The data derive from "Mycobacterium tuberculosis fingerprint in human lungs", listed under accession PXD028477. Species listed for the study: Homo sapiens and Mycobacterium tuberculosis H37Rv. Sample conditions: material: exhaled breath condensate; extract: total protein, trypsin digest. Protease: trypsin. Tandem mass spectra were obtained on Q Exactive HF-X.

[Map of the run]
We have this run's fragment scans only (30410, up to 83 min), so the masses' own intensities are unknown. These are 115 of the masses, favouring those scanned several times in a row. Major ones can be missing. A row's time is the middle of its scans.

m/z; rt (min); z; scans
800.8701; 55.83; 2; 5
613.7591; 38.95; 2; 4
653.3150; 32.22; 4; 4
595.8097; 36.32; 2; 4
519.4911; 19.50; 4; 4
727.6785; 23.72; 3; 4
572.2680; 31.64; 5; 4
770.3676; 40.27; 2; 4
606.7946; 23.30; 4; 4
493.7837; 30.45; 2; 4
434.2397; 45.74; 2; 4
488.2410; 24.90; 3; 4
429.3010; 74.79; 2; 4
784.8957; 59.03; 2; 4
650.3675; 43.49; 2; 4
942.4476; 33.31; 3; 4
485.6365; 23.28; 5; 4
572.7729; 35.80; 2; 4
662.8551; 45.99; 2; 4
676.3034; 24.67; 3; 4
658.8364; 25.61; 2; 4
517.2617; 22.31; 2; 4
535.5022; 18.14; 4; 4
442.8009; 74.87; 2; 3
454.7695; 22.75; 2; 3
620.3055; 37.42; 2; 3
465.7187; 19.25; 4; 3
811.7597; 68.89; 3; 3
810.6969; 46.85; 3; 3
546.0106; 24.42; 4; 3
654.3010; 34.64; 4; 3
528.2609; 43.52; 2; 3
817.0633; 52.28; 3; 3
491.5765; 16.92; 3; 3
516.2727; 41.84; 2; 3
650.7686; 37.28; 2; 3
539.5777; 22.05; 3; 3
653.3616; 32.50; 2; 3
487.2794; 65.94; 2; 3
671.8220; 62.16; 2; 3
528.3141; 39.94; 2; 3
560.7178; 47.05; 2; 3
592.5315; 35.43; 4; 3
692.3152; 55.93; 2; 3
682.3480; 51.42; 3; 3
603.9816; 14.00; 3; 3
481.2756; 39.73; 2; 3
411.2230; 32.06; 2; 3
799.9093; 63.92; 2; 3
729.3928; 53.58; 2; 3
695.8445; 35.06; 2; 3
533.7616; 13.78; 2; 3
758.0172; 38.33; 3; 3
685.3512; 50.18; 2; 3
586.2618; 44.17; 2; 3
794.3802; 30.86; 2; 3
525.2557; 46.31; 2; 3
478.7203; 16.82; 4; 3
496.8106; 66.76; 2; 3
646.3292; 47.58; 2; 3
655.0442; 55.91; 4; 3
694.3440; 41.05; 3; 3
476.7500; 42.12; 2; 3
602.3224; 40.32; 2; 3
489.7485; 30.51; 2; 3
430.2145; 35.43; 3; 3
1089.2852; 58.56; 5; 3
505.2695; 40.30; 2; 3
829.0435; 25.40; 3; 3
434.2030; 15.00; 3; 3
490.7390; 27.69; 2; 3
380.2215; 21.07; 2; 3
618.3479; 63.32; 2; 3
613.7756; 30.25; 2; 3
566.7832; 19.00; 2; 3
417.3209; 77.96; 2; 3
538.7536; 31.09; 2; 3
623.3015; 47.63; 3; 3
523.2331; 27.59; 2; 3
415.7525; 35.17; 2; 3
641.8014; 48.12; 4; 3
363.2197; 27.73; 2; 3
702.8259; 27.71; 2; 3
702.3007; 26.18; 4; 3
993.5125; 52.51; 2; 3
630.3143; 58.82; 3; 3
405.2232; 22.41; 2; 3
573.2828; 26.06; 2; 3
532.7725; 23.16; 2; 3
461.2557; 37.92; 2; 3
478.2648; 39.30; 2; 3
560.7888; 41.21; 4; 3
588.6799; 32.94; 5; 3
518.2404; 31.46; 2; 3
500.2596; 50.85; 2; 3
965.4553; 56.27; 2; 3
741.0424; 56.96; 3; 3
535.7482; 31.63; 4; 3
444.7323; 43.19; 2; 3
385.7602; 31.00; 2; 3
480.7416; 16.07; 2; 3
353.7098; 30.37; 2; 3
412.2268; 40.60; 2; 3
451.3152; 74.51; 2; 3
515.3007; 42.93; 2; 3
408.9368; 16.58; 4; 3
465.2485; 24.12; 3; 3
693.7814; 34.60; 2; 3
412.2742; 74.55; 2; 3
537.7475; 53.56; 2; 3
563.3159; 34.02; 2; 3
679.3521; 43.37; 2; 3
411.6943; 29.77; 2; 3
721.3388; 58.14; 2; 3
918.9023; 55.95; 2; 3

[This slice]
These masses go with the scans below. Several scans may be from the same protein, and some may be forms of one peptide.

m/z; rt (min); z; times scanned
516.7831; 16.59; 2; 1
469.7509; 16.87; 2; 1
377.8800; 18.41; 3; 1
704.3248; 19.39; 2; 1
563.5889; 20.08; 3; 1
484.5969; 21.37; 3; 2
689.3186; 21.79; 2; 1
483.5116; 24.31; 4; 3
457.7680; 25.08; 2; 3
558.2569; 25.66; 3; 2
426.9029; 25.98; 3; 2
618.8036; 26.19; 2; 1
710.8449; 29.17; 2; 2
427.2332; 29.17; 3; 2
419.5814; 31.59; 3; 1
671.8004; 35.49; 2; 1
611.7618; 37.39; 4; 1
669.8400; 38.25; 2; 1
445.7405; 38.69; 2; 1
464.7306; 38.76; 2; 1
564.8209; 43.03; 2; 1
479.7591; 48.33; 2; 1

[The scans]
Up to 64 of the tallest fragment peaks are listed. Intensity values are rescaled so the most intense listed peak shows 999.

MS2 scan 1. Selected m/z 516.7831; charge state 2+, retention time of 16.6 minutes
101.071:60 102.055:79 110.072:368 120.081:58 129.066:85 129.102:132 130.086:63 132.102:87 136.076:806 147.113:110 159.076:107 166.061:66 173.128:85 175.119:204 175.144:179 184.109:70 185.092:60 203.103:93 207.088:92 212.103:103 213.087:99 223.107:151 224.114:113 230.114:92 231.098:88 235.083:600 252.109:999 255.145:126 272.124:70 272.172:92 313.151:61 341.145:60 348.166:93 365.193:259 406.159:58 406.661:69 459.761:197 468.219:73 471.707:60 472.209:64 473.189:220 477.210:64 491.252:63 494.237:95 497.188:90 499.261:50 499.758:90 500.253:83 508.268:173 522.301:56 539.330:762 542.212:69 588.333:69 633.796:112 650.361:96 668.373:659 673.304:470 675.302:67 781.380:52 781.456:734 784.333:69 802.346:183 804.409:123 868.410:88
Leading candidate: NHIEPVAPR
Assignment confidence: secure, 99%
Other contenders: -
From: Alkyl hydroperoxide reductase Rv2159c (Rv2159c, O06218)
Peak identities:
| m/z | ion |
|---|---|
| 175.119 | y1 |
| 272.172 | y2 |
| 539.330 | y5 |
| 668.373 | y6 |
| 781.456 | y7 |
| 459.761 | y8²⁺ |
| 252.109 | b2 |
| 365.193 | b3 |
| 494.237 | b4 |
| 255.145 | y2-NH3 |
| 522.301 | y5-NH3 |
| 650.361 | y6-H2O |
| 235.083 | b2-NH3 |
| 348.166 | b3-NH3 |
| 477.210 | b4-NH3 |
| 224.114 | a2 |
| 508.268 | parent-NH3²⁺ |
| 102.055 | imm E |
| 110.072 | imm H |

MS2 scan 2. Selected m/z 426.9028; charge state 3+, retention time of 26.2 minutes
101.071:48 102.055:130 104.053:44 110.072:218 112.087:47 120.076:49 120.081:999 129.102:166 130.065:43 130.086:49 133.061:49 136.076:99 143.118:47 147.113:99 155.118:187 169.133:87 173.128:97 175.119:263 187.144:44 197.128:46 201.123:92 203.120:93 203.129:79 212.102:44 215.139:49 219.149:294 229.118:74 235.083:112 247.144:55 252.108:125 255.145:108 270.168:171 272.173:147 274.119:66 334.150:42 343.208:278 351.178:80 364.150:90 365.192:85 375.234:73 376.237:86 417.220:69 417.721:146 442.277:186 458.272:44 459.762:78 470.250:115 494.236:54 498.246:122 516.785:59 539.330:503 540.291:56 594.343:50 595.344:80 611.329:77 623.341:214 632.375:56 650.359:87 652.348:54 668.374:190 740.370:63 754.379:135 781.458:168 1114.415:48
Compared with scan 1, the neutral mass is about 246.13 Da heavier. Recurring here: that scan's y1, y2, y5, y6, y7 and y8²⁺. Shifted by that mass: scan 1's b2 to 498.246 (b4 here), b3 to 611.329 (b5 here), b4 to 740.370 (b6 here).
Leading candidate: FVNHIEPVAPR
Assignment confidence: secure, 99%
Other contenders: -
From: Alkyl hydroperoxide reductase Rv2159c (Rv2159c, O06218)
Peak identities:
| m/z | ion |
|---|---|
| 175.119 | y1 |
| 272.173 | y2 |
| 343.208 | y3 |
| 442.277 | y4 |
| 539.330 | y5 |
| 270.168 | y5²⁺ |
| 668.374 | y6 |
| 781.458 | y7 |
| 459.762 | y8²⁺ |
| 516.785 | y9²⁺ |
| 247.144 | b2 |
| 498.246 | b4 |
| 611.329 | b5 |
| 740.370 | b6 |
| 255.145 | y2-NH3 |
| 650.359 | y6-H2O |
| 219.149 | a2 |
| 470.250 | a4 |
| 169.133 | internal PV-CO |
| 197.128 | internal PV |
| 252.108 | internal NH |
| 351.178 | internal VNH |
| 365.192 | internal NHI |
| 494.236 | internal NHIE |
| 102.055 | imm E |
| 110.072 | imm H |
| 112.087 | imm R-NH3 |
| 120.081 | imm F |

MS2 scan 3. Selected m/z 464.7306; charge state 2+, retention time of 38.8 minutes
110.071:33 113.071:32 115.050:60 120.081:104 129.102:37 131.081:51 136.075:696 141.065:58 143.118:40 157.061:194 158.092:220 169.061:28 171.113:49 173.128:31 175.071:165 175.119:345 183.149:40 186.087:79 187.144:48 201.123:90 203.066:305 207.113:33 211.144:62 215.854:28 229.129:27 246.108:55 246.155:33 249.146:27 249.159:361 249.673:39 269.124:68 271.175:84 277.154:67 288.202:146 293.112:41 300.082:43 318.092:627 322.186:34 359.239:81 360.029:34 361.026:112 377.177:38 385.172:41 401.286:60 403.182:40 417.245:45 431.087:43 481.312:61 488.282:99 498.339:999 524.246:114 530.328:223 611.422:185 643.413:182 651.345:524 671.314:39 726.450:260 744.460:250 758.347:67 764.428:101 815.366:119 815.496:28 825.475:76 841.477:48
Leading candidate: LGSFFSDR
Assignment confidence: probable, 90%
Other contenders: -
From: Putative amidase AmiB2 (amiB2, P9WQ97)
Peak identities:
| m/z | ion |
|---|---|
| 175.119 | y1 |
| 377.177 | y3 |
| 524.246 | y4 |
| 671.314 | y5 |
| 758.347 | y6 |
| 815.366 | y7 |
| 171.113 | b2 |
| 158.092 | y1-NH3 |
| 143.118 | a2 |
| 120.081 | imm F |
Probable co-eluting peptide: NATILELR (2+), giving b2 186.087, y2 288.202, y3 417.245, y4 530.328, y5 643.413, y6 744.460, y7 815.496

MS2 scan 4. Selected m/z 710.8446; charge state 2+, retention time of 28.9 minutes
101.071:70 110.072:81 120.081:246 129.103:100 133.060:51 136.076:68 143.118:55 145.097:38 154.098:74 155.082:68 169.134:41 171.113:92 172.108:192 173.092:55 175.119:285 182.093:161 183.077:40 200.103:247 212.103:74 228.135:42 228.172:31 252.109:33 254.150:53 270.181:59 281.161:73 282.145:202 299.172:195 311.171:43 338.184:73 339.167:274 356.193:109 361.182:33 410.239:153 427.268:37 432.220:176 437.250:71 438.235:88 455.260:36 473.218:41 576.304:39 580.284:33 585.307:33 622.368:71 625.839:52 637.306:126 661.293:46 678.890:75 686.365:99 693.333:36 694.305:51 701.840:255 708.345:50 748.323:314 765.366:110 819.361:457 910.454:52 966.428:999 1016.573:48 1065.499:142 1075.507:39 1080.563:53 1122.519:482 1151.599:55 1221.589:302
Leading candidate: QAVGVFASNDAADR
Assignment confidence: secure, 99%
Other contenders: -
From: Conserved protein (Rv3705c, I6XI06)
Peak identities:
| m/z | ion |
|---|---|
| 175.119 | y1 |
| 361.182 | y3 |
| 432.220 | y4 |
| 661.293 | y6 |
| 748.323 | y7 |
| 819.361 | y8 |
| 966.428 | y9 |
| 1065.499 | y10 |
| 1122.519 | y11 |
| 1221.589 | y12 |
| 200.103 | b2 |
| 299.172 | b3 |
| 356.193 | b4 |
| 455.260 | b5 |
| 182.093 | b2-H2O |
| 183.077 | b2-NH3 |
| 281.161 | b3-H2O |
| 282.145 | b3-NH3 |
| 338.184 | b4-H2O |
| 339.167 | b4-NH3 |
| 437.250 | b5-H2O |
| 438.235 | b5-NH3 |
| 585.307 | b6-NH3 |
| 101.071 | a1 |
| 172.108 | a2 |
| 427.268 | a5 |
| 701.840 | parent-H2O²⁺ |
| 143.118 | internal AV-CO |
| 171.113 | internal AV |
| 228.135 | internal AVG |
| 120.081 | imm F |

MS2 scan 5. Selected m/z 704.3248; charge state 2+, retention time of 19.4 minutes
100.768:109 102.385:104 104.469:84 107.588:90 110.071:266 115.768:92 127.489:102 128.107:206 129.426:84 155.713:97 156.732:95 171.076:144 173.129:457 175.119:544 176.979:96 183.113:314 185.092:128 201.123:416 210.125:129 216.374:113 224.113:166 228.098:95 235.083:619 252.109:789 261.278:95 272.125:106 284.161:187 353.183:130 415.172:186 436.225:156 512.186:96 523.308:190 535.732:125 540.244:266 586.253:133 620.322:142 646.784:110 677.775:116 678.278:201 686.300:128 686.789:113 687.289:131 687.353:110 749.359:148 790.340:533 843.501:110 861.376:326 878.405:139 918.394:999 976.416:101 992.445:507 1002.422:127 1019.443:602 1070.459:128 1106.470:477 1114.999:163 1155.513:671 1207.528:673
Leading candidate: VTTSTGASYSYDR
Assignment confidence: secure, 99%
Other contenders: -
From: NADH dehydrogenase-like protein Rv1812c (Rv1812c, P9WJJ1) (or a close relative)
Peak identities:
| m/z | ion |
|---|---|
| 175.119 | y1 |
| 540.244 | y4 |
| 790.340 | y6 |
| 861.376 | y7 |
| 918.394 | y8 |
| 1019.443 | y9 |
| 1106.470 | y10 |
| 1207.528 | y11 |
| 201.123 | b2 |
| 1002.422 | y9-NH3 |
| 183.113 | b2-H2O |
| 284.161 | b3-H2O |
| 173.129 | a2 |
Probable co-eluting peptide: NHYNEEMSNLR (2+), giving b2 252.109, b3 415.172, y5 620.322, y6 749.359, y7 878.405, y8 992.445, y9 1155.513

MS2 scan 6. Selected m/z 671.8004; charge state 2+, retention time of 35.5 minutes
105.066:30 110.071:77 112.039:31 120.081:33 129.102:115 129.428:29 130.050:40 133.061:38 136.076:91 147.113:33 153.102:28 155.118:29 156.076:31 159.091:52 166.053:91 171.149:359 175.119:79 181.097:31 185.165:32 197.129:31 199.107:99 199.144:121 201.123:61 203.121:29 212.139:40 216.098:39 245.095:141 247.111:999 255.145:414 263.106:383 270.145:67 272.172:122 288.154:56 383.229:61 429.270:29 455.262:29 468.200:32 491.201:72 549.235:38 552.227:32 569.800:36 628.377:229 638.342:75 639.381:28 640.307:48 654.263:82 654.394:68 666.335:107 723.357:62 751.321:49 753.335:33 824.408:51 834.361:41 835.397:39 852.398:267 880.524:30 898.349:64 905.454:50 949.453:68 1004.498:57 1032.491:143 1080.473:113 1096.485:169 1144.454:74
Leading candidate: VVGSWHGEPM[Oxidation]PM
Assignment confidence: favoured, 65%
Other contenders: VVGSWHGEPMPM[Oxidation], outside chance, 35%
From: Alkyl hydroperoxide reductase Rv2159c (Rv2159c, O06218)
Peak identities, assuming the first:
| m/z | ion |
|---|---|
| 247.111 | y2 |
| 491.201 | y4 |
| 1144.454 | y10 |
| 199.144 | b2 |
| 666.335 | b6 |
| 723.357 | b7 |
| 852.398 | b8 |
| 949.453 | b9 |
| 1096.485 | b10 |
| 1032.491 | b10-CH4SO |
| 171.149 | a2 |
| 638.342 | a6 |
| 824.408 | a8 |
| 468.200 | internal GSWH |
| 110.071 | imm H |
| 159.091 | imm W |

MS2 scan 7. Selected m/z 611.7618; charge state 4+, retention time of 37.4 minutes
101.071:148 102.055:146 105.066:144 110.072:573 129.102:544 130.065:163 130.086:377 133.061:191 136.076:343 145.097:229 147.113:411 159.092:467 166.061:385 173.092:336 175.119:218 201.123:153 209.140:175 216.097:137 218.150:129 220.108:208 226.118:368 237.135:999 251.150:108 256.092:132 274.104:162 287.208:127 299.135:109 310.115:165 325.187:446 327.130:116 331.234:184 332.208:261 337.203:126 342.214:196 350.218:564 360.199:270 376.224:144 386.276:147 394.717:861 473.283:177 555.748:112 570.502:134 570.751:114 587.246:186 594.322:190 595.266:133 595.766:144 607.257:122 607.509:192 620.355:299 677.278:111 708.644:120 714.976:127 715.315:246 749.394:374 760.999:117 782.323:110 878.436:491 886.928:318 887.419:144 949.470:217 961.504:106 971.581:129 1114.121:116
Leading candidate: unidentified

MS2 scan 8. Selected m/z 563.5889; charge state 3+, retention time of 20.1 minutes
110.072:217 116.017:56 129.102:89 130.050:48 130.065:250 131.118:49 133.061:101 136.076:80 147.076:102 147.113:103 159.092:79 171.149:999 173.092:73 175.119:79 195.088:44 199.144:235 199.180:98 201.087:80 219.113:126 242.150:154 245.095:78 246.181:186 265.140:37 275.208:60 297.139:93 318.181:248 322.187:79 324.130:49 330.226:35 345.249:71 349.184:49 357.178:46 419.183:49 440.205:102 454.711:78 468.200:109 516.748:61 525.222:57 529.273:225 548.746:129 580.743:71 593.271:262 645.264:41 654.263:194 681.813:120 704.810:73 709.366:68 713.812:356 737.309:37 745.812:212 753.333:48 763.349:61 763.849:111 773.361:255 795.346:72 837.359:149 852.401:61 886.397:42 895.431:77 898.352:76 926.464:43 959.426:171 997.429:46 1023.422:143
Leading candidate: VVGSWHGEPM[Oxidation]PM[Oxidation]SSR
Assignment confidence: secure, 99%
Other contenders: -
From: Alkyl hydroperoxide reductase Rv2159c (Rv2159c, O06218)
Peak identities:
| m/z | ion |
|---|---|
| 175.119 | y1 |
| 349.184 | y3 |
| 593.271 | y5 |
| 297.139 | y5²⁺ |
| 837.359 | y7 |
| 419.183 | y7²⁺ |
| 1023.422 | y9 |
| 580.743 | y10²⁺ |
| 745.812 | y13²⁺ |
| 795.346 | y14²⁺ |
| 199.144 | b2 |
| 529.273 | b5 |
| 852.401 | b8 |
| 548.746 | b10²⁺ |
| 265.140 | y5-CH4SO²⁺ |
| 773.361 | y7-CH4SO |
| 959.426 | y9-CH4SO |
| 713.812 | y13-CH4SO²⁺ |
| 763.349 | y14-CH4SO²⁺ |
| 171.149 | a2 |
| 195.088 | internal HG |
| 245.095 | internal PM[Oxidation] |
| 324.130 | internal HGE |
| 468.200 | internal GSWH |
| 110.072 | imm H |
| 159.092 | imm W |
| 763.849 | y14-CH4SO²⁺ 13C |

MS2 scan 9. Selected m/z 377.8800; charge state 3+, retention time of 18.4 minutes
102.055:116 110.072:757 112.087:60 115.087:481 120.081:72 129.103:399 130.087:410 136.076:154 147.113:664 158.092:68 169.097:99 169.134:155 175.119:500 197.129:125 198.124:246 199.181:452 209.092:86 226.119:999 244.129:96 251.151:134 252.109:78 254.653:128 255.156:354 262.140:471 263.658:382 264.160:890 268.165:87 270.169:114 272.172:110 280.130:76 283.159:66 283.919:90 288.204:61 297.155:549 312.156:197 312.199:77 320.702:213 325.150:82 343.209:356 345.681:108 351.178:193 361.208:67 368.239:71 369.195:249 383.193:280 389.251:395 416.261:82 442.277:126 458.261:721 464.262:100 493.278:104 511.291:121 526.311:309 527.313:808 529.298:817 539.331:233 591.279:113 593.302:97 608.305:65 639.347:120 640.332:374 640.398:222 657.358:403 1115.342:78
Compared with scan 1, this peptide measures about 99.07 Da heavier. Shared peaks include that scan's y1, y2 and y5. Shifted by that mass: that scan's b2 to 351.178 (b3 here), b3 to 464.262 (b4 here), b4 to 593.302 (b5 here).
Leading candidate: VNHIEPVAPR
Assignment confidence: secure, 99%
Other contenders: -
From: Alkyl hydroperoxide reductase Rv2159c (Rv2159c, O06218)
Peak identities:
| m/z | ion |
|---|---|
| 175.119 | y1 |
| 272.172 | y2 |
| 343.209 | y3 |
| 442.277 | y4 |
| 539.331 | y5 |
| 270.169 | y5²⁺ |
| 351.178 | b3 |
| 464.262 | b4 |
| 593.302 | b5 |
| 297.155 | b5²⁺ |
| 345.681 | b6²⁺ |
| 158.092 | y1-NH3 |
| 102.055 | imm E |
| 110.072 | imm H |
| 112.087 | imm R-NH3 |

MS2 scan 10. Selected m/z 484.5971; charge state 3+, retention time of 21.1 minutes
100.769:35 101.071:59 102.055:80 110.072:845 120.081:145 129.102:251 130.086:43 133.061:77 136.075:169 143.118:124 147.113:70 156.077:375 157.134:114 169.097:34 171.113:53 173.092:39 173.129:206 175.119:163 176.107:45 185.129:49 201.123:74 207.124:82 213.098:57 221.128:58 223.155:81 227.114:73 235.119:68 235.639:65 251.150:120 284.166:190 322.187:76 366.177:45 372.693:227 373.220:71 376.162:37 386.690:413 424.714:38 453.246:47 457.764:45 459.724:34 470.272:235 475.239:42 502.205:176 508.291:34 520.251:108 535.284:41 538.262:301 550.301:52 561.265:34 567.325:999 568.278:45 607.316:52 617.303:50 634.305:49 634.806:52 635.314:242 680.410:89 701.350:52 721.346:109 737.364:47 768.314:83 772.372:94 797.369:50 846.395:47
Leading candidate: HLDTAPHLPPPTR
Assignment confidence: secure, 99%
Other contenders: -
From: Alkyl hydroperoxide reductase Rv2159c (Rv2159c, O06218)
Peak identities:
| m/z | ion |
|---|---|
| 175.119 | y1 |
| 373.220 | y3 |
| 470.272 | y4 |
| 235.639 | y4²⁺ |
| 567.325 | y5 |
| 284.166 | y5²⁺ |
| 680.410 | y6 |
| 457.764 | y8²⁺ |
| 251.150 | b2 |
| 366.177 | b3 |
| 538.262 | b5 |
| 635.314 | b6 |
| 772.372 | b7 |
| 386.690 | b7²⁺ |
| 453.246 | y4-NH3 |
| 550.301 | y5-NH3 |
| 520.251 | b5-H2O |
| 617.303 | b6-H2O |
| 223.155 | a2 |
| 607.316 | a6 |
| 169.097 | internal AP |
| 173.092 | internal TA |
| 207.124 | internal PH-CO |
| 235.119 | internal PH |
| 110.072 | imm H |

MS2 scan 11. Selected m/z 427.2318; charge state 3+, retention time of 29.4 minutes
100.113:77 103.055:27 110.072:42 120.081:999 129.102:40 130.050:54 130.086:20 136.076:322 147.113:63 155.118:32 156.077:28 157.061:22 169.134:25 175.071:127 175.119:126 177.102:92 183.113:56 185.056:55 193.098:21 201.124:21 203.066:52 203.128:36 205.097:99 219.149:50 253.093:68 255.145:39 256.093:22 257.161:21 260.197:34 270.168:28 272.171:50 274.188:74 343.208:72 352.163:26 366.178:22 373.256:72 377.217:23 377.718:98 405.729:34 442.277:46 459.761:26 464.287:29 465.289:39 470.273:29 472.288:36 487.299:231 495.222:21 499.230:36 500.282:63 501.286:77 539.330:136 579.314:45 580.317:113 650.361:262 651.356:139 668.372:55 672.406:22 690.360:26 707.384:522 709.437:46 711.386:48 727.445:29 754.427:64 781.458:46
Against scan 2, the neutral mass is about 0.99 Da heavier. Recurring here: scan 2's y2, y3, y4, y5, y5²⁺, y6, y7 and y8²⁺. Moved by the same mass: scan 2's b4 to 499.230.
Leading candidate: FVN[Deamidated]HIEPVAPR
Assignment confidence: probable, 95%
Other contenders: -
From: Alkyl hydroperoxide reductase Rv2159c (Rv2159c, O06218)
Peak identities:
| m/z | ion |
|---|---|
| 175.119 | y1 |
| 272.171 | y2 |
| 343.208 | y3 |
| 442.277 | y4 |
| 539.330 | y5 |
| 270.168 | y5²⁺ |
| 668.372 | y6 |
| 781.458 | y7 |
| 459.761 | y8²⁺ |
| 499.230 | b4 |
| 255.145 | y2-NH3 |
| 650.361 | y6-H2O |
| 219.149 | a2 |
| 253.093 | internal N[Deamidated]H |
| 352.163 | internal VN[Deamidated]H |
| 366.178 | internal N[Deamidated]HI |
| 495.222 | internal N[Deamidated]HIE |
| 110.072 | imm H |
| 120.081 | imm F |

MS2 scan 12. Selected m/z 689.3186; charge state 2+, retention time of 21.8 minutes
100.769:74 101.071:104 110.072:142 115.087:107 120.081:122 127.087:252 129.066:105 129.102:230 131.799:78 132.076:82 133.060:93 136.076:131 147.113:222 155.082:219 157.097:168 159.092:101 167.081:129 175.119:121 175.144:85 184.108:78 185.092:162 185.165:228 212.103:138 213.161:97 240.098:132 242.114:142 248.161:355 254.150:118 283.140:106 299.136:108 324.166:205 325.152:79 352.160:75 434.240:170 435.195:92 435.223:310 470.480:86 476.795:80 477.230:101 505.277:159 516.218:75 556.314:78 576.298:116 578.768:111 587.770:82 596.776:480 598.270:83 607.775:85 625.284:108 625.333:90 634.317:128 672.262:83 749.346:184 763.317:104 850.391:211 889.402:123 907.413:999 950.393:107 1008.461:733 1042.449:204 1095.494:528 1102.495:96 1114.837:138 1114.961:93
Leading candidate: AGGPSTGTDEAWTK
Assignment confidence: secure, 99%
Other contenders: -
From: Conserved protein (Rv3705c, I6XI06)
Peak identities:
| m/z | ion |
|---|---|
| 147.113 | y1 |
| 248.161 | y2 |
| 434.240 | y3 |
| 505.277 | y4 |
| 634.317 | y5 |
| 749.346 | y6 |
| 850.391 | y7 |
| 907.413 | y8 |
| 1008.461 | y9 |
| 1095.494 | y10 |
| 596.776 | y11²⁺ |
| 625.284 | y12²⁺ |
| 129.066 | b2 |
| 283.140 | b4 |
| 129.102 | y1-H2O |
| 889.402 | y8-H2O |
| 587.770 | y11-H2O²⁺ |
| 352.160 | b5-H2O |
| 101.071 | a2 |
| 127.087 | internal GP-CO |
| 155.082 | internal GP |
| 157.097 | internal PS-CO |
| 167.081 | internal PS-H2O |
| 185.092 | internal PS |
| 212.103 | internal GGP |
| 242.114 | internal GPS |
| 299.136 | internal GGPS |
| 159.092 | imm W |

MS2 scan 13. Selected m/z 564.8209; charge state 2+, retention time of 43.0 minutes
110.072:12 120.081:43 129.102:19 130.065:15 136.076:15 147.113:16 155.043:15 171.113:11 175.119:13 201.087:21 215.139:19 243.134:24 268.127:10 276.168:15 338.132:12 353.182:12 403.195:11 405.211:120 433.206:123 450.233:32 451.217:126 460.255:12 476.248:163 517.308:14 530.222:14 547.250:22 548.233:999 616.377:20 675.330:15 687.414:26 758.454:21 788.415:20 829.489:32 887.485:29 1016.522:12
Leading candidate: EAVAAAVAASLR
Assignment confidence: probable, 90%
Other contenders: -
From: Alkyl hydroperoxide reductase Rv2159c (Rv2159c, O06218)
Peak identities:
| m/z | ion |
|---|---|
| 175.119 | y1 |
| 517.308 | y5 |
| 616.377 | y6 |
| 687.414 | y7 |
| 758.454 | y8 |
| 829.489 | y9 |
| 201.087 | b2 |
| 353.182 | b4-H2O |

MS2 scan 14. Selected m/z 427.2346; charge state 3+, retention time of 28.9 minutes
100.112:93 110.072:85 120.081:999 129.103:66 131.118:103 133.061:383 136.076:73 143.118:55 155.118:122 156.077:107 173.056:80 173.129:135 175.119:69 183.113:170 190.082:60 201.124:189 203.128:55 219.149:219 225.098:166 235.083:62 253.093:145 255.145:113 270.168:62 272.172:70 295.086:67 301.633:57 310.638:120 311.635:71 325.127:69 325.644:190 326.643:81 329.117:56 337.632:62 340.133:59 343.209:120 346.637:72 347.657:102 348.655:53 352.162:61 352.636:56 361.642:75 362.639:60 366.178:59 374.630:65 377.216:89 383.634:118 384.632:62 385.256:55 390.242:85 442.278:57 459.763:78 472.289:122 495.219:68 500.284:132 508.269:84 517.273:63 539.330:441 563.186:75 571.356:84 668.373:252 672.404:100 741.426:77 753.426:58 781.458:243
Same precursor as scan 11. Recurring here: that scan's y2, y3, y4, y5, y5²⁺, y6, y7 and y8²⁺.
Leading candidate: FVN[Deamidated]HIEPVAPR
Assignment confidence: favoured, 70%
Other contenders: FVNHIEPVAPR at M+1, outside chance, 20%
From: Alkyl hydroperoxide reductase Rv2159c (Rv2159c, O06218)
Peak identities, assuming the first:
| m/z | ion |
|---|---|
| 175.119 | y1 |
| 272.172 | y2 |
| 343.209 | y3 |
| 442.278 | y4 |
| 539.330 | y5 |
| 270.168 | y5²⁺ |
| 668.373 | y6 |
| 781.458 | y7 |
| 459.763 | y8²⁺ |
| 517.273 | y9²⁺ |
| 255.145 | y2-NH3 |
| 508.269 | y9-H2O²⁺ |
| 219.149 | a2 |
| 352.162 | internal VN[Deamidated]H |
| 366.178 | internal N[Deamidated]HI |
| 495.219 | internal N[Deamidated]HIE |
| 110.072 | imm H |
| 120.081 | imm F |

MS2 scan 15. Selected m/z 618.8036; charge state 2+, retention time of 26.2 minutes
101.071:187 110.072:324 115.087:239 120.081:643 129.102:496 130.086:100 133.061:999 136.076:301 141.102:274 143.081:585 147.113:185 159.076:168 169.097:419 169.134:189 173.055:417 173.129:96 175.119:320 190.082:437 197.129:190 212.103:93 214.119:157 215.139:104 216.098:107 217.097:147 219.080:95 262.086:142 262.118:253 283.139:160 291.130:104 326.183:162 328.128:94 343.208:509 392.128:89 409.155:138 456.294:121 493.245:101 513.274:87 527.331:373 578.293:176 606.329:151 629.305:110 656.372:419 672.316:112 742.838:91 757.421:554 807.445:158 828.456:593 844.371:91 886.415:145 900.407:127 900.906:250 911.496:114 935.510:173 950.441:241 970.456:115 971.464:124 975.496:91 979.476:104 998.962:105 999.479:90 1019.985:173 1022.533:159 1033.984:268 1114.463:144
Leading candidate: FNM[Oxidation]ATEALPAR
Assignment confidence: secure, 99%
Other contenders: -
From: Probable integral membrane protein (Rv0537c, O06403)
Peak identities:
| m/z | ion |
|---|---|
| 175.119 | y1 |
| 343.208 | y3 |
| 456.294 | y4 |
| 527.331 | y5 |
| 656.372 | y6 |
| 757.421 | y7 |
| 828.456 | y8 |
| 975.496 | y9 |
| 262.118 | b2 |
| 409.155 | b3 |
| 326.183 | y3-NH3 |
| 911.496 | y9-CH4SO |
| 392.128 | b3-NH3 |
| 120.081 | imm F |

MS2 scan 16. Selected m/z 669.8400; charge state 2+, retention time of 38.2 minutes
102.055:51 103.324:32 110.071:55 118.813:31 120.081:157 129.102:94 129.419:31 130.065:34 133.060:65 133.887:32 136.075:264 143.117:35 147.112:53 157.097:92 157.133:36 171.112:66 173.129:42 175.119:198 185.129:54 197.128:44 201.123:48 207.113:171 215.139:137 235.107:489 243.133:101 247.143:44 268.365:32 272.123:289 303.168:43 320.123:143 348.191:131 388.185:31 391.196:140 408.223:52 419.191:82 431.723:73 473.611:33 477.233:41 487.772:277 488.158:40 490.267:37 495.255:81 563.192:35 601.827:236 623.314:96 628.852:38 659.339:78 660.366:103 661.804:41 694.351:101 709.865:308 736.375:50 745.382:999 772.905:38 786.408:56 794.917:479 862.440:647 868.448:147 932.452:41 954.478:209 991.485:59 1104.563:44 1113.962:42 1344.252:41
Leading candidate: YALEPAAGASGFGK
Assignment confidence: secure, 99%
Other contenders: -
From: Probable integral membrane protein (Rv0537c, O06403)
Peak identities:
| m/z | ion |
|---|---|
| 147.112 | y1 |
| 408.223 | y4 |
| 495.255 | y5 |
| 623.314 | y7 |
| 694.351 | y8 |
| 862.440 | y10 |
| 431.723 | y10²⁺ |
| 991.485 | y11 |
| 1104.563 | y12 |
| 235.107 | b2 |
| 348.191 | b3 |
| 477.233 | b4 |
| 129.102 | y1-H2O |
| 391.196 | y4-NH3 |
| 207.113 | a2 |
| 102.055 | imm E |
| 120.081 | imm F |
| 136.075 | imm Y |

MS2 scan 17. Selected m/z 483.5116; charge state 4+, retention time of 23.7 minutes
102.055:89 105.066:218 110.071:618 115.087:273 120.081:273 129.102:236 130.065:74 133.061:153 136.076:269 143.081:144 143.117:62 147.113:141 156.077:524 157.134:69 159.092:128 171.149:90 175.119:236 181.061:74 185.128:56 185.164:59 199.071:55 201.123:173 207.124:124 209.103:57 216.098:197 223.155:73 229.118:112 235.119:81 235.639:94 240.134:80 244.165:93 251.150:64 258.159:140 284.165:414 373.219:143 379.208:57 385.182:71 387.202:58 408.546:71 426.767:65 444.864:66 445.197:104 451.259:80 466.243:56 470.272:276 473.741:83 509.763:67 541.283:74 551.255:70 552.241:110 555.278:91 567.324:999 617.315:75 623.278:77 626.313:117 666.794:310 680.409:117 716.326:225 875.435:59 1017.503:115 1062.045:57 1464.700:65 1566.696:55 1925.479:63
Against scan 10, this peptide measures about 479.25 Da heavier. Shared peaks include scan 10's y1, y3, y4, y4²⁺, y5, y5²⁺ and y6. Moved by the same mass, divided by the ion's charge: scan 10's b5 to 1017.503 (b10 here), b7²⁺ to 626.313 (b12²⁺ here).
Leading candidate: AALSHHLDTAPHLPPPTR
Assignment confidence: secure, 99%
Other contenders: -
From: Alkyl hydroperoxide reductase Rv2159c (Rv2159c, O06218)
Peak identities:
| m/z | ion |
|---|---|
| 175.119 | y1 |
| 373.219 | y3 |
| 470.272 | y4 |
| 235.639 | y4²⁺ |
| 567.324 | y5 |
| 284.165 | y5²⁺ |
| 680.409 | y6 |
| 143.081 | b2 |
| 617.315 | b6 |
| 473.741 | b9²⁺ |
| 1017.503 | b10 |
| 626.313 | b12²⁺ |
| 258.159 | y2-H2O |
| 115.087 | a2 |
| 157.134 | internal AL-CO |
| 185.128 | internal AL |
| 201.123 | internal LS |
| 207.124 | internal PH-CO |
| 223.155 | internal HL-CO |
| 229.118 | internal LD |
| 235.119 | internal PH |
| 251.150 | internal HL |
| 110.071 | imm H |

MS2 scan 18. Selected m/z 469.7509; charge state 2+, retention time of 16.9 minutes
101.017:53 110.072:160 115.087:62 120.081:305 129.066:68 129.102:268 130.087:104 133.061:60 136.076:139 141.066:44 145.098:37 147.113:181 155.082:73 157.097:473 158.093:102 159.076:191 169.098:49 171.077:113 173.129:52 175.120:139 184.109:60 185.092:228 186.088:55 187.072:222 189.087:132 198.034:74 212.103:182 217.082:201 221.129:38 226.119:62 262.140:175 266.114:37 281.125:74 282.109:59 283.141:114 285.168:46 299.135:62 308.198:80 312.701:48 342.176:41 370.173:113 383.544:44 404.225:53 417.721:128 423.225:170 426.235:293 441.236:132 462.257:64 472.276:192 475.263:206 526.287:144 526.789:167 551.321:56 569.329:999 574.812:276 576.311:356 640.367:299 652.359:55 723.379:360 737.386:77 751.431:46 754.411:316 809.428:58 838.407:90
Leading candidate: SPNAPPIDK
Assignment confidence: secure, 99%
Other contenders: -
From: Probable integral membrane protein (Rv0537c, O06403)
Peak identities:
| m/z | ion |
|---|---|
| 147.113 | y1 |
| 262.140 | y2 |
| 472.276 | y4 |
| 569.329 | y5 |
| 285.168 | y5²⁺ |
| 640.367 | y6 |
| 754.411 | y7 |
| 426.235 | y8²⁺ |
| 185.092 | b2 |
| 299.135 | b3 |
| 370.173 | b4 |
| 129.102 | y1-H2O |
| 130.087 | y1-NH3 |
| 551.321 | y5-H2O |
| 737.386 | y7-NH3 |
| 417.721 | y8-NH3²⁺ |
| 281.125 | b3-H2O |
| 282.109 | b3-NH3 |
| 157.097 | a2 |
| 342.176 | a4 |
| 158.093 | internal NA-CO |
| 169.098 | internal AP |
| 184.109 | internal PN-CO |
| 186.088 | internal NA |
| 212.103 | internal PN |
| 283.141 | internal PNA |
| 308.198 | internal PPI |
| 423.225 | internal PPID |

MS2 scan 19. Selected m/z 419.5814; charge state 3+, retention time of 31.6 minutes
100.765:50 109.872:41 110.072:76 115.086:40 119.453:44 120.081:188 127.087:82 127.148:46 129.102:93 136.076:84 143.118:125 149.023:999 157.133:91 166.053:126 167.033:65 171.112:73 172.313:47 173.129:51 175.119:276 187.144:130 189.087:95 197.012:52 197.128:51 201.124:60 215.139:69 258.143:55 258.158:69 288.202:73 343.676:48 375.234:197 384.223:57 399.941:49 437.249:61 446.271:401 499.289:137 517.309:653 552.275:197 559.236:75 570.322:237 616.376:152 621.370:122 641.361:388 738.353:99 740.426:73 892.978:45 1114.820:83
Relative to scan 13, the neutral mass is about 128.10 Da heavier. The peaks in common include that scan's y1, y5 and y6.
Leading candidate: KEAVAAAVAASLR
Assignment confidence: secure, 99%
Other contenders: -
From: Alkyl hydroperoxide reductase Rv2159c (Rv2159c, O06218)
Peak identities:
| m/z | ion |
|---|---|
| 175.119 | y1 |
| 288.202 | y2 |
| 375.234 | y3 |
| 446.271 | y4 |
| 517.309 | y5 |
| 616.376 | y6 |
| 258.143 | b2 |
| 499.289 | b5 |
| 570.322 | b6 |
| 641.361 | b7 |
| 740.426 | b8 |
| 143.118 | internal AV-CO |
| 171.112 | internal AV |
| 173.129 | internal SL-CO |
| 201.124 | internal SL |

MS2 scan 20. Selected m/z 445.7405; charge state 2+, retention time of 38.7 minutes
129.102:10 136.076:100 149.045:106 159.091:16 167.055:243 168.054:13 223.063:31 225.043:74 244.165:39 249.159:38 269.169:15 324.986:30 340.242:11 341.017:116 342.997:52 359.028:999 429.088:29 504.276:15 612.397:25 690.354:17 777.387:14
Leading candidate: LSWLDTR
Assignment confidence: probable, 90%
Other contenders: -
From: Ligand-gated cation channel ZACN (ZACN, Q401N2, Homo sapiens)
Peak identities:
| m/z | ion |
|---|---|
| 504.276 | y4 |
| 690.354 | y5 |
| 777.387 | y6 |
| 159.091 | imm W |

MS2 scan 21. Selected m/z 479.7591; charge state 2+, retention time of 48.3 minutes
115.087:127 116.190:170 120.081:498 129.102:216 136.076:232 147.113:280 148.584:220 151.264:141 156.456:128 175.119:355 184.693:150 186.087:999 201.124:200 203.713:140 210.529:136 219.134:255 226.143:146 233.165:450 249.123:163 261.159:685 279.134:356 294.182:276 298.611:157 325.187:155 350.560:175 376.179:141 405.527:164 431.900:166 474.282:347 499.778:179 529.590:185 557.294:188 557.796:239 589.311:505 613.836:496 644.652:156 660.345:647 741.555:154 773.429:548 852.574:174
Leading candidate: ANLADIWR
Assignment confidence: secure, 98%
Other contenders: -
From: a variant or close relative of Probable carboxylic ester hydrolase LipM (lipM, Q50681)
Peak identities:
| m/z | ion |
|---|---|
| 175.119 | y1 |
| 474.282 | y3 |
| 589.311 | y4 |
| 660.345 | y5 |
| 773.429 | y6 |
| 186.087 | b2 |

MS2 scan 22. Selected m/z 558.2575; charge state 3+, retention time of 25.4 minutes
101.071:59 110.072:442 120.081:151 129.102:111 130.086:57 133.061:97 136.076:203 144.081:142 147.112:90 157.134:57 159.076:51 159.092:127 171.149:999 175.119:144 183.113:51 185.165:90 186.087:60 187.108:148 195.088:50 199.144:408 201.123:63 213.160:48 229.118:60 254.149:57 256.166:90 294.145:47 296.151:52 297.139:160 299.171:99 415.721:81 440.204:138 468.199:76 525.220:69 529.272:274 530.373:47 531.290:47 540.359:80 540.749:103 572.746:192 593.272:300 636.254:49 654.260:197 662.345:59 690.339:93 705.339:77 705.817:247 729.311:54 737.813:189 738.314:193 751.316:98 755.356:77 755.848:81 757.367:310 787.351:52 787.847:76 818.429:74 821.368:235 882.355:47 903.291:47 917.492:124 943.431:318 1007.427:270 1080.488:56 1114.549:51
Compared with scan 8, the neutral mass is about 15.99 Da lighter. Recurring here: that scan's b2, b5, y1, y5 and y5²⁺. Shifted by that mass, divided by the ion's charge: scan 8's b10²⁺ to 540.749, y7 to 821.368, y9 to 1007.427, y10²⁺ to 572.746, y13²⁺ to 737.813.
Leading candidate: VVGSWHGEPMPM[Oxidation]SSR
Assignment confidence: secure, 99%
Other contenders: -
From: Alkyl hydroperoxide reductase Rv2159c (Rv2159c, O06218)
Peak identities:
| m/z | ion |
|---|---|
| 175.119 | y1 |
| 593.272 | y5 |
| 297.139 | y5²⁺ |
| 821.368 | y7 |
| 1007.427 | y9 |
| 572.746 | y10²⁺ |
| 737.813 | y13²⁺ |
| 787.351 | y14²⁺ |
| 199.144 | b2 |
| 256.166 | b3 |
| 529.272 | b5 |
| 1080.488 | b10 |
| 540.749 | b10²⁺ |
| 757.367 | y7-CH4SO |
| 943.431 | y9-CH4SO |
| 705.817 | y13-CH4SO²⁺ |
| 705.339 | b7-H2O |
| 171.149 | a2 |
| 195.088 | internal HG |
| 468.199 | internal GSWH |
| 110.072 | imm H |
| 159.092 | imm W |
| 738.314 | y13²⁺ 13C |
| 787.847 | y14²⁺ 13C |

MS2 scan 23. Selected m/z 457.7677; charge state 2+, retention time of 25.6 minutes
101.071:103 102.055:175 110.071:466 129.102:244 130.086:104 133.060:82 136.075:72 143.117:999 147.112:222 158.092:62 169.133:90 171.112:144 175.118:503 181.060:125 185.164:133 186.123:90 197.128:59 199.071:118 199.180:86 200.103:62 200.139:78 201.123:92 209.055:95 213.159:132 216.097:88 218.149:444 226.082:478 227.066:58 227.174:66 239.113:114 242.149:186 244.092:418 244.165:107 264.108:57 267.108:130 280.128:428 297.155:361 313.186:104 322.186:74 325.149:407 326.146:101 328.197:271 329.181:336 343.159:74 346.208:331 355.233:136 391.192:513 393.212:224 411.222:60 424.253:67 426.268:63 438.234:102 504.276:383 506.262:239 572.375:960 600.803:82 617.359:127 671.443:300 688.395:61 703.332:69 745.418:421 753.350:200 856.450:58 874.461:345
Leading candidate: ENVLLQAK
Assignment confidence: secure, 99%
Other contenders: -
From: Conserved protein (Rv3705c, I6XI06)
Peak identities:
| m/z | ion |
|---|---|
| 147.112 | y1 |
| 218.149 | y2 |
| 346.208 | y3 |
| 572.375 | y5 |
| 671.443 | y6 |
| 244.092 | b2 |
| 343.159 | b3 |
| 129.102 | y1-H2O |
| 130.086 | y1-NH3 |
| 200.139 | y2-H2O |
| 201.123 | y2-NH3 |
| 328.197 | y3-H2O |
| 329.181 | y3-NH3 |
| 226.082 | b2-H2O |
| 227.066 | b2-NH3 |
| 325.149 | b3-H2O |
| 438.234 | b4-H2O |
| 102.055 | a1 |
| 216.097 | a2 |
| 313.186 | internal LQA |
| 355.233 | internal LLQ |
| 426.268 | internal LLQA |
| 101.071 | imm Q |
Probable co-eluting peptide: GLSTHEGALLSER (3+), giving b2 171.112, y1 175.118, y3 391.192, y4 504.276, y5 617.359, y6 688.395, y7 745.418, b8 753.350, y8 874.461

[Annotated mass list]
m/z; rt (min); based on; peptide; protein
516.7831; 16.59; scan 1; NHIEPVAPR; Rv2159c
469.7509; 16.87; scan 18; SPNAPPIDK; Probable integral membrane protein (O06403)
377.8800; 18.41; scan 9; VNHIEPVAPR; Rv2159c
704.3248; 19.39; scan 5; VTTSTGASYSYDR; Rv1812c (or a close relative)
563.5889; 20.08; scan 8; VVGSWHGEPM[Oxidation]PM[Oxidation]SSR; Rv2159c
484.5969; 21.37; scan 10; HLDTAPHLPPPTR; Rv2159c
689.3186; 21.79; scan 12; AGGPSTGTDEAWTK; Conserved protein (I6XI06)
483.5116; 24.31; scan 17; AALSHHLDTAPHLPPPTR; Rv2159c
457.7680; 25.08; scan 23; ENVLLQAK; Conserved protein (I6XI06)
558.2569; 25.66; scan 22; VVGSWHGEPMPM[Oxidation]SSR; Rv2159c
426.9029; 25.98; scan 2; FVNHIEPVAPR; Rv2159c
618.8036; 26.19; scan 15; FNM[Oxidation]ATEALPAR; Probable integral membrane protein (O06403)
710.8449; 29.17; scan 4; QAVGVFASNDAADR; Conserved protein (I6XI06)
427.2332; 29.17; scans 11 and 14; FVN[Deamidated]HIEPVAPR; Rv2159c
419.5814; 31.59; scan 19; KEAVAAAVAASLR; Rv2159c
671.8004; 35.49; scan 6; VVGSWHGEPM[Oxidation]PM (site uncertain); Rv2159c
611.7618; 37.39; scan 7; not assigned; -
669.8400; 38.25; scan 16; YALEPAAGASGFGK; Probable integral membrane protein (O06403)
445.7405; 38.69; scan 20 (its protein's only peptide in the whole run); LSWLDTR; ZACN (rests on one peptide)
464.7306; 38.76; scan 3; LGSFFSDR; amiB2
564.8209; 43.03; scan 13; EAVAAAVAASLR; Rv2159c
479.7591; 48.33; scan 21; ANLADIWR; a variant or close relative of lipM

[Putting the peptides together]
- Scans 1, 2, 6, 8, 9, 10, 11, 13, 14, 17, 19 and 22: 9 peptides of Alkyl hydroperoxide reductase Rv2159c (Rv2159c, O06218). These scans cover residues 3-13, 68-80, 225-242 and 248-262 of its 344 residues.
- Scans 4, 12 and 23: 3 peptides of Conserved protein (Rv3705c, I6XI06). These scans cover residues 109-122, 154-167 and 184-191 of its 214 residues.
- Scans 15, 16 and 18: 3 peptides of Probable integral membrane protein (Rv0537c, O06403). These scans cover residues 169-182, 281-289 and 352-362 of its 477 residues.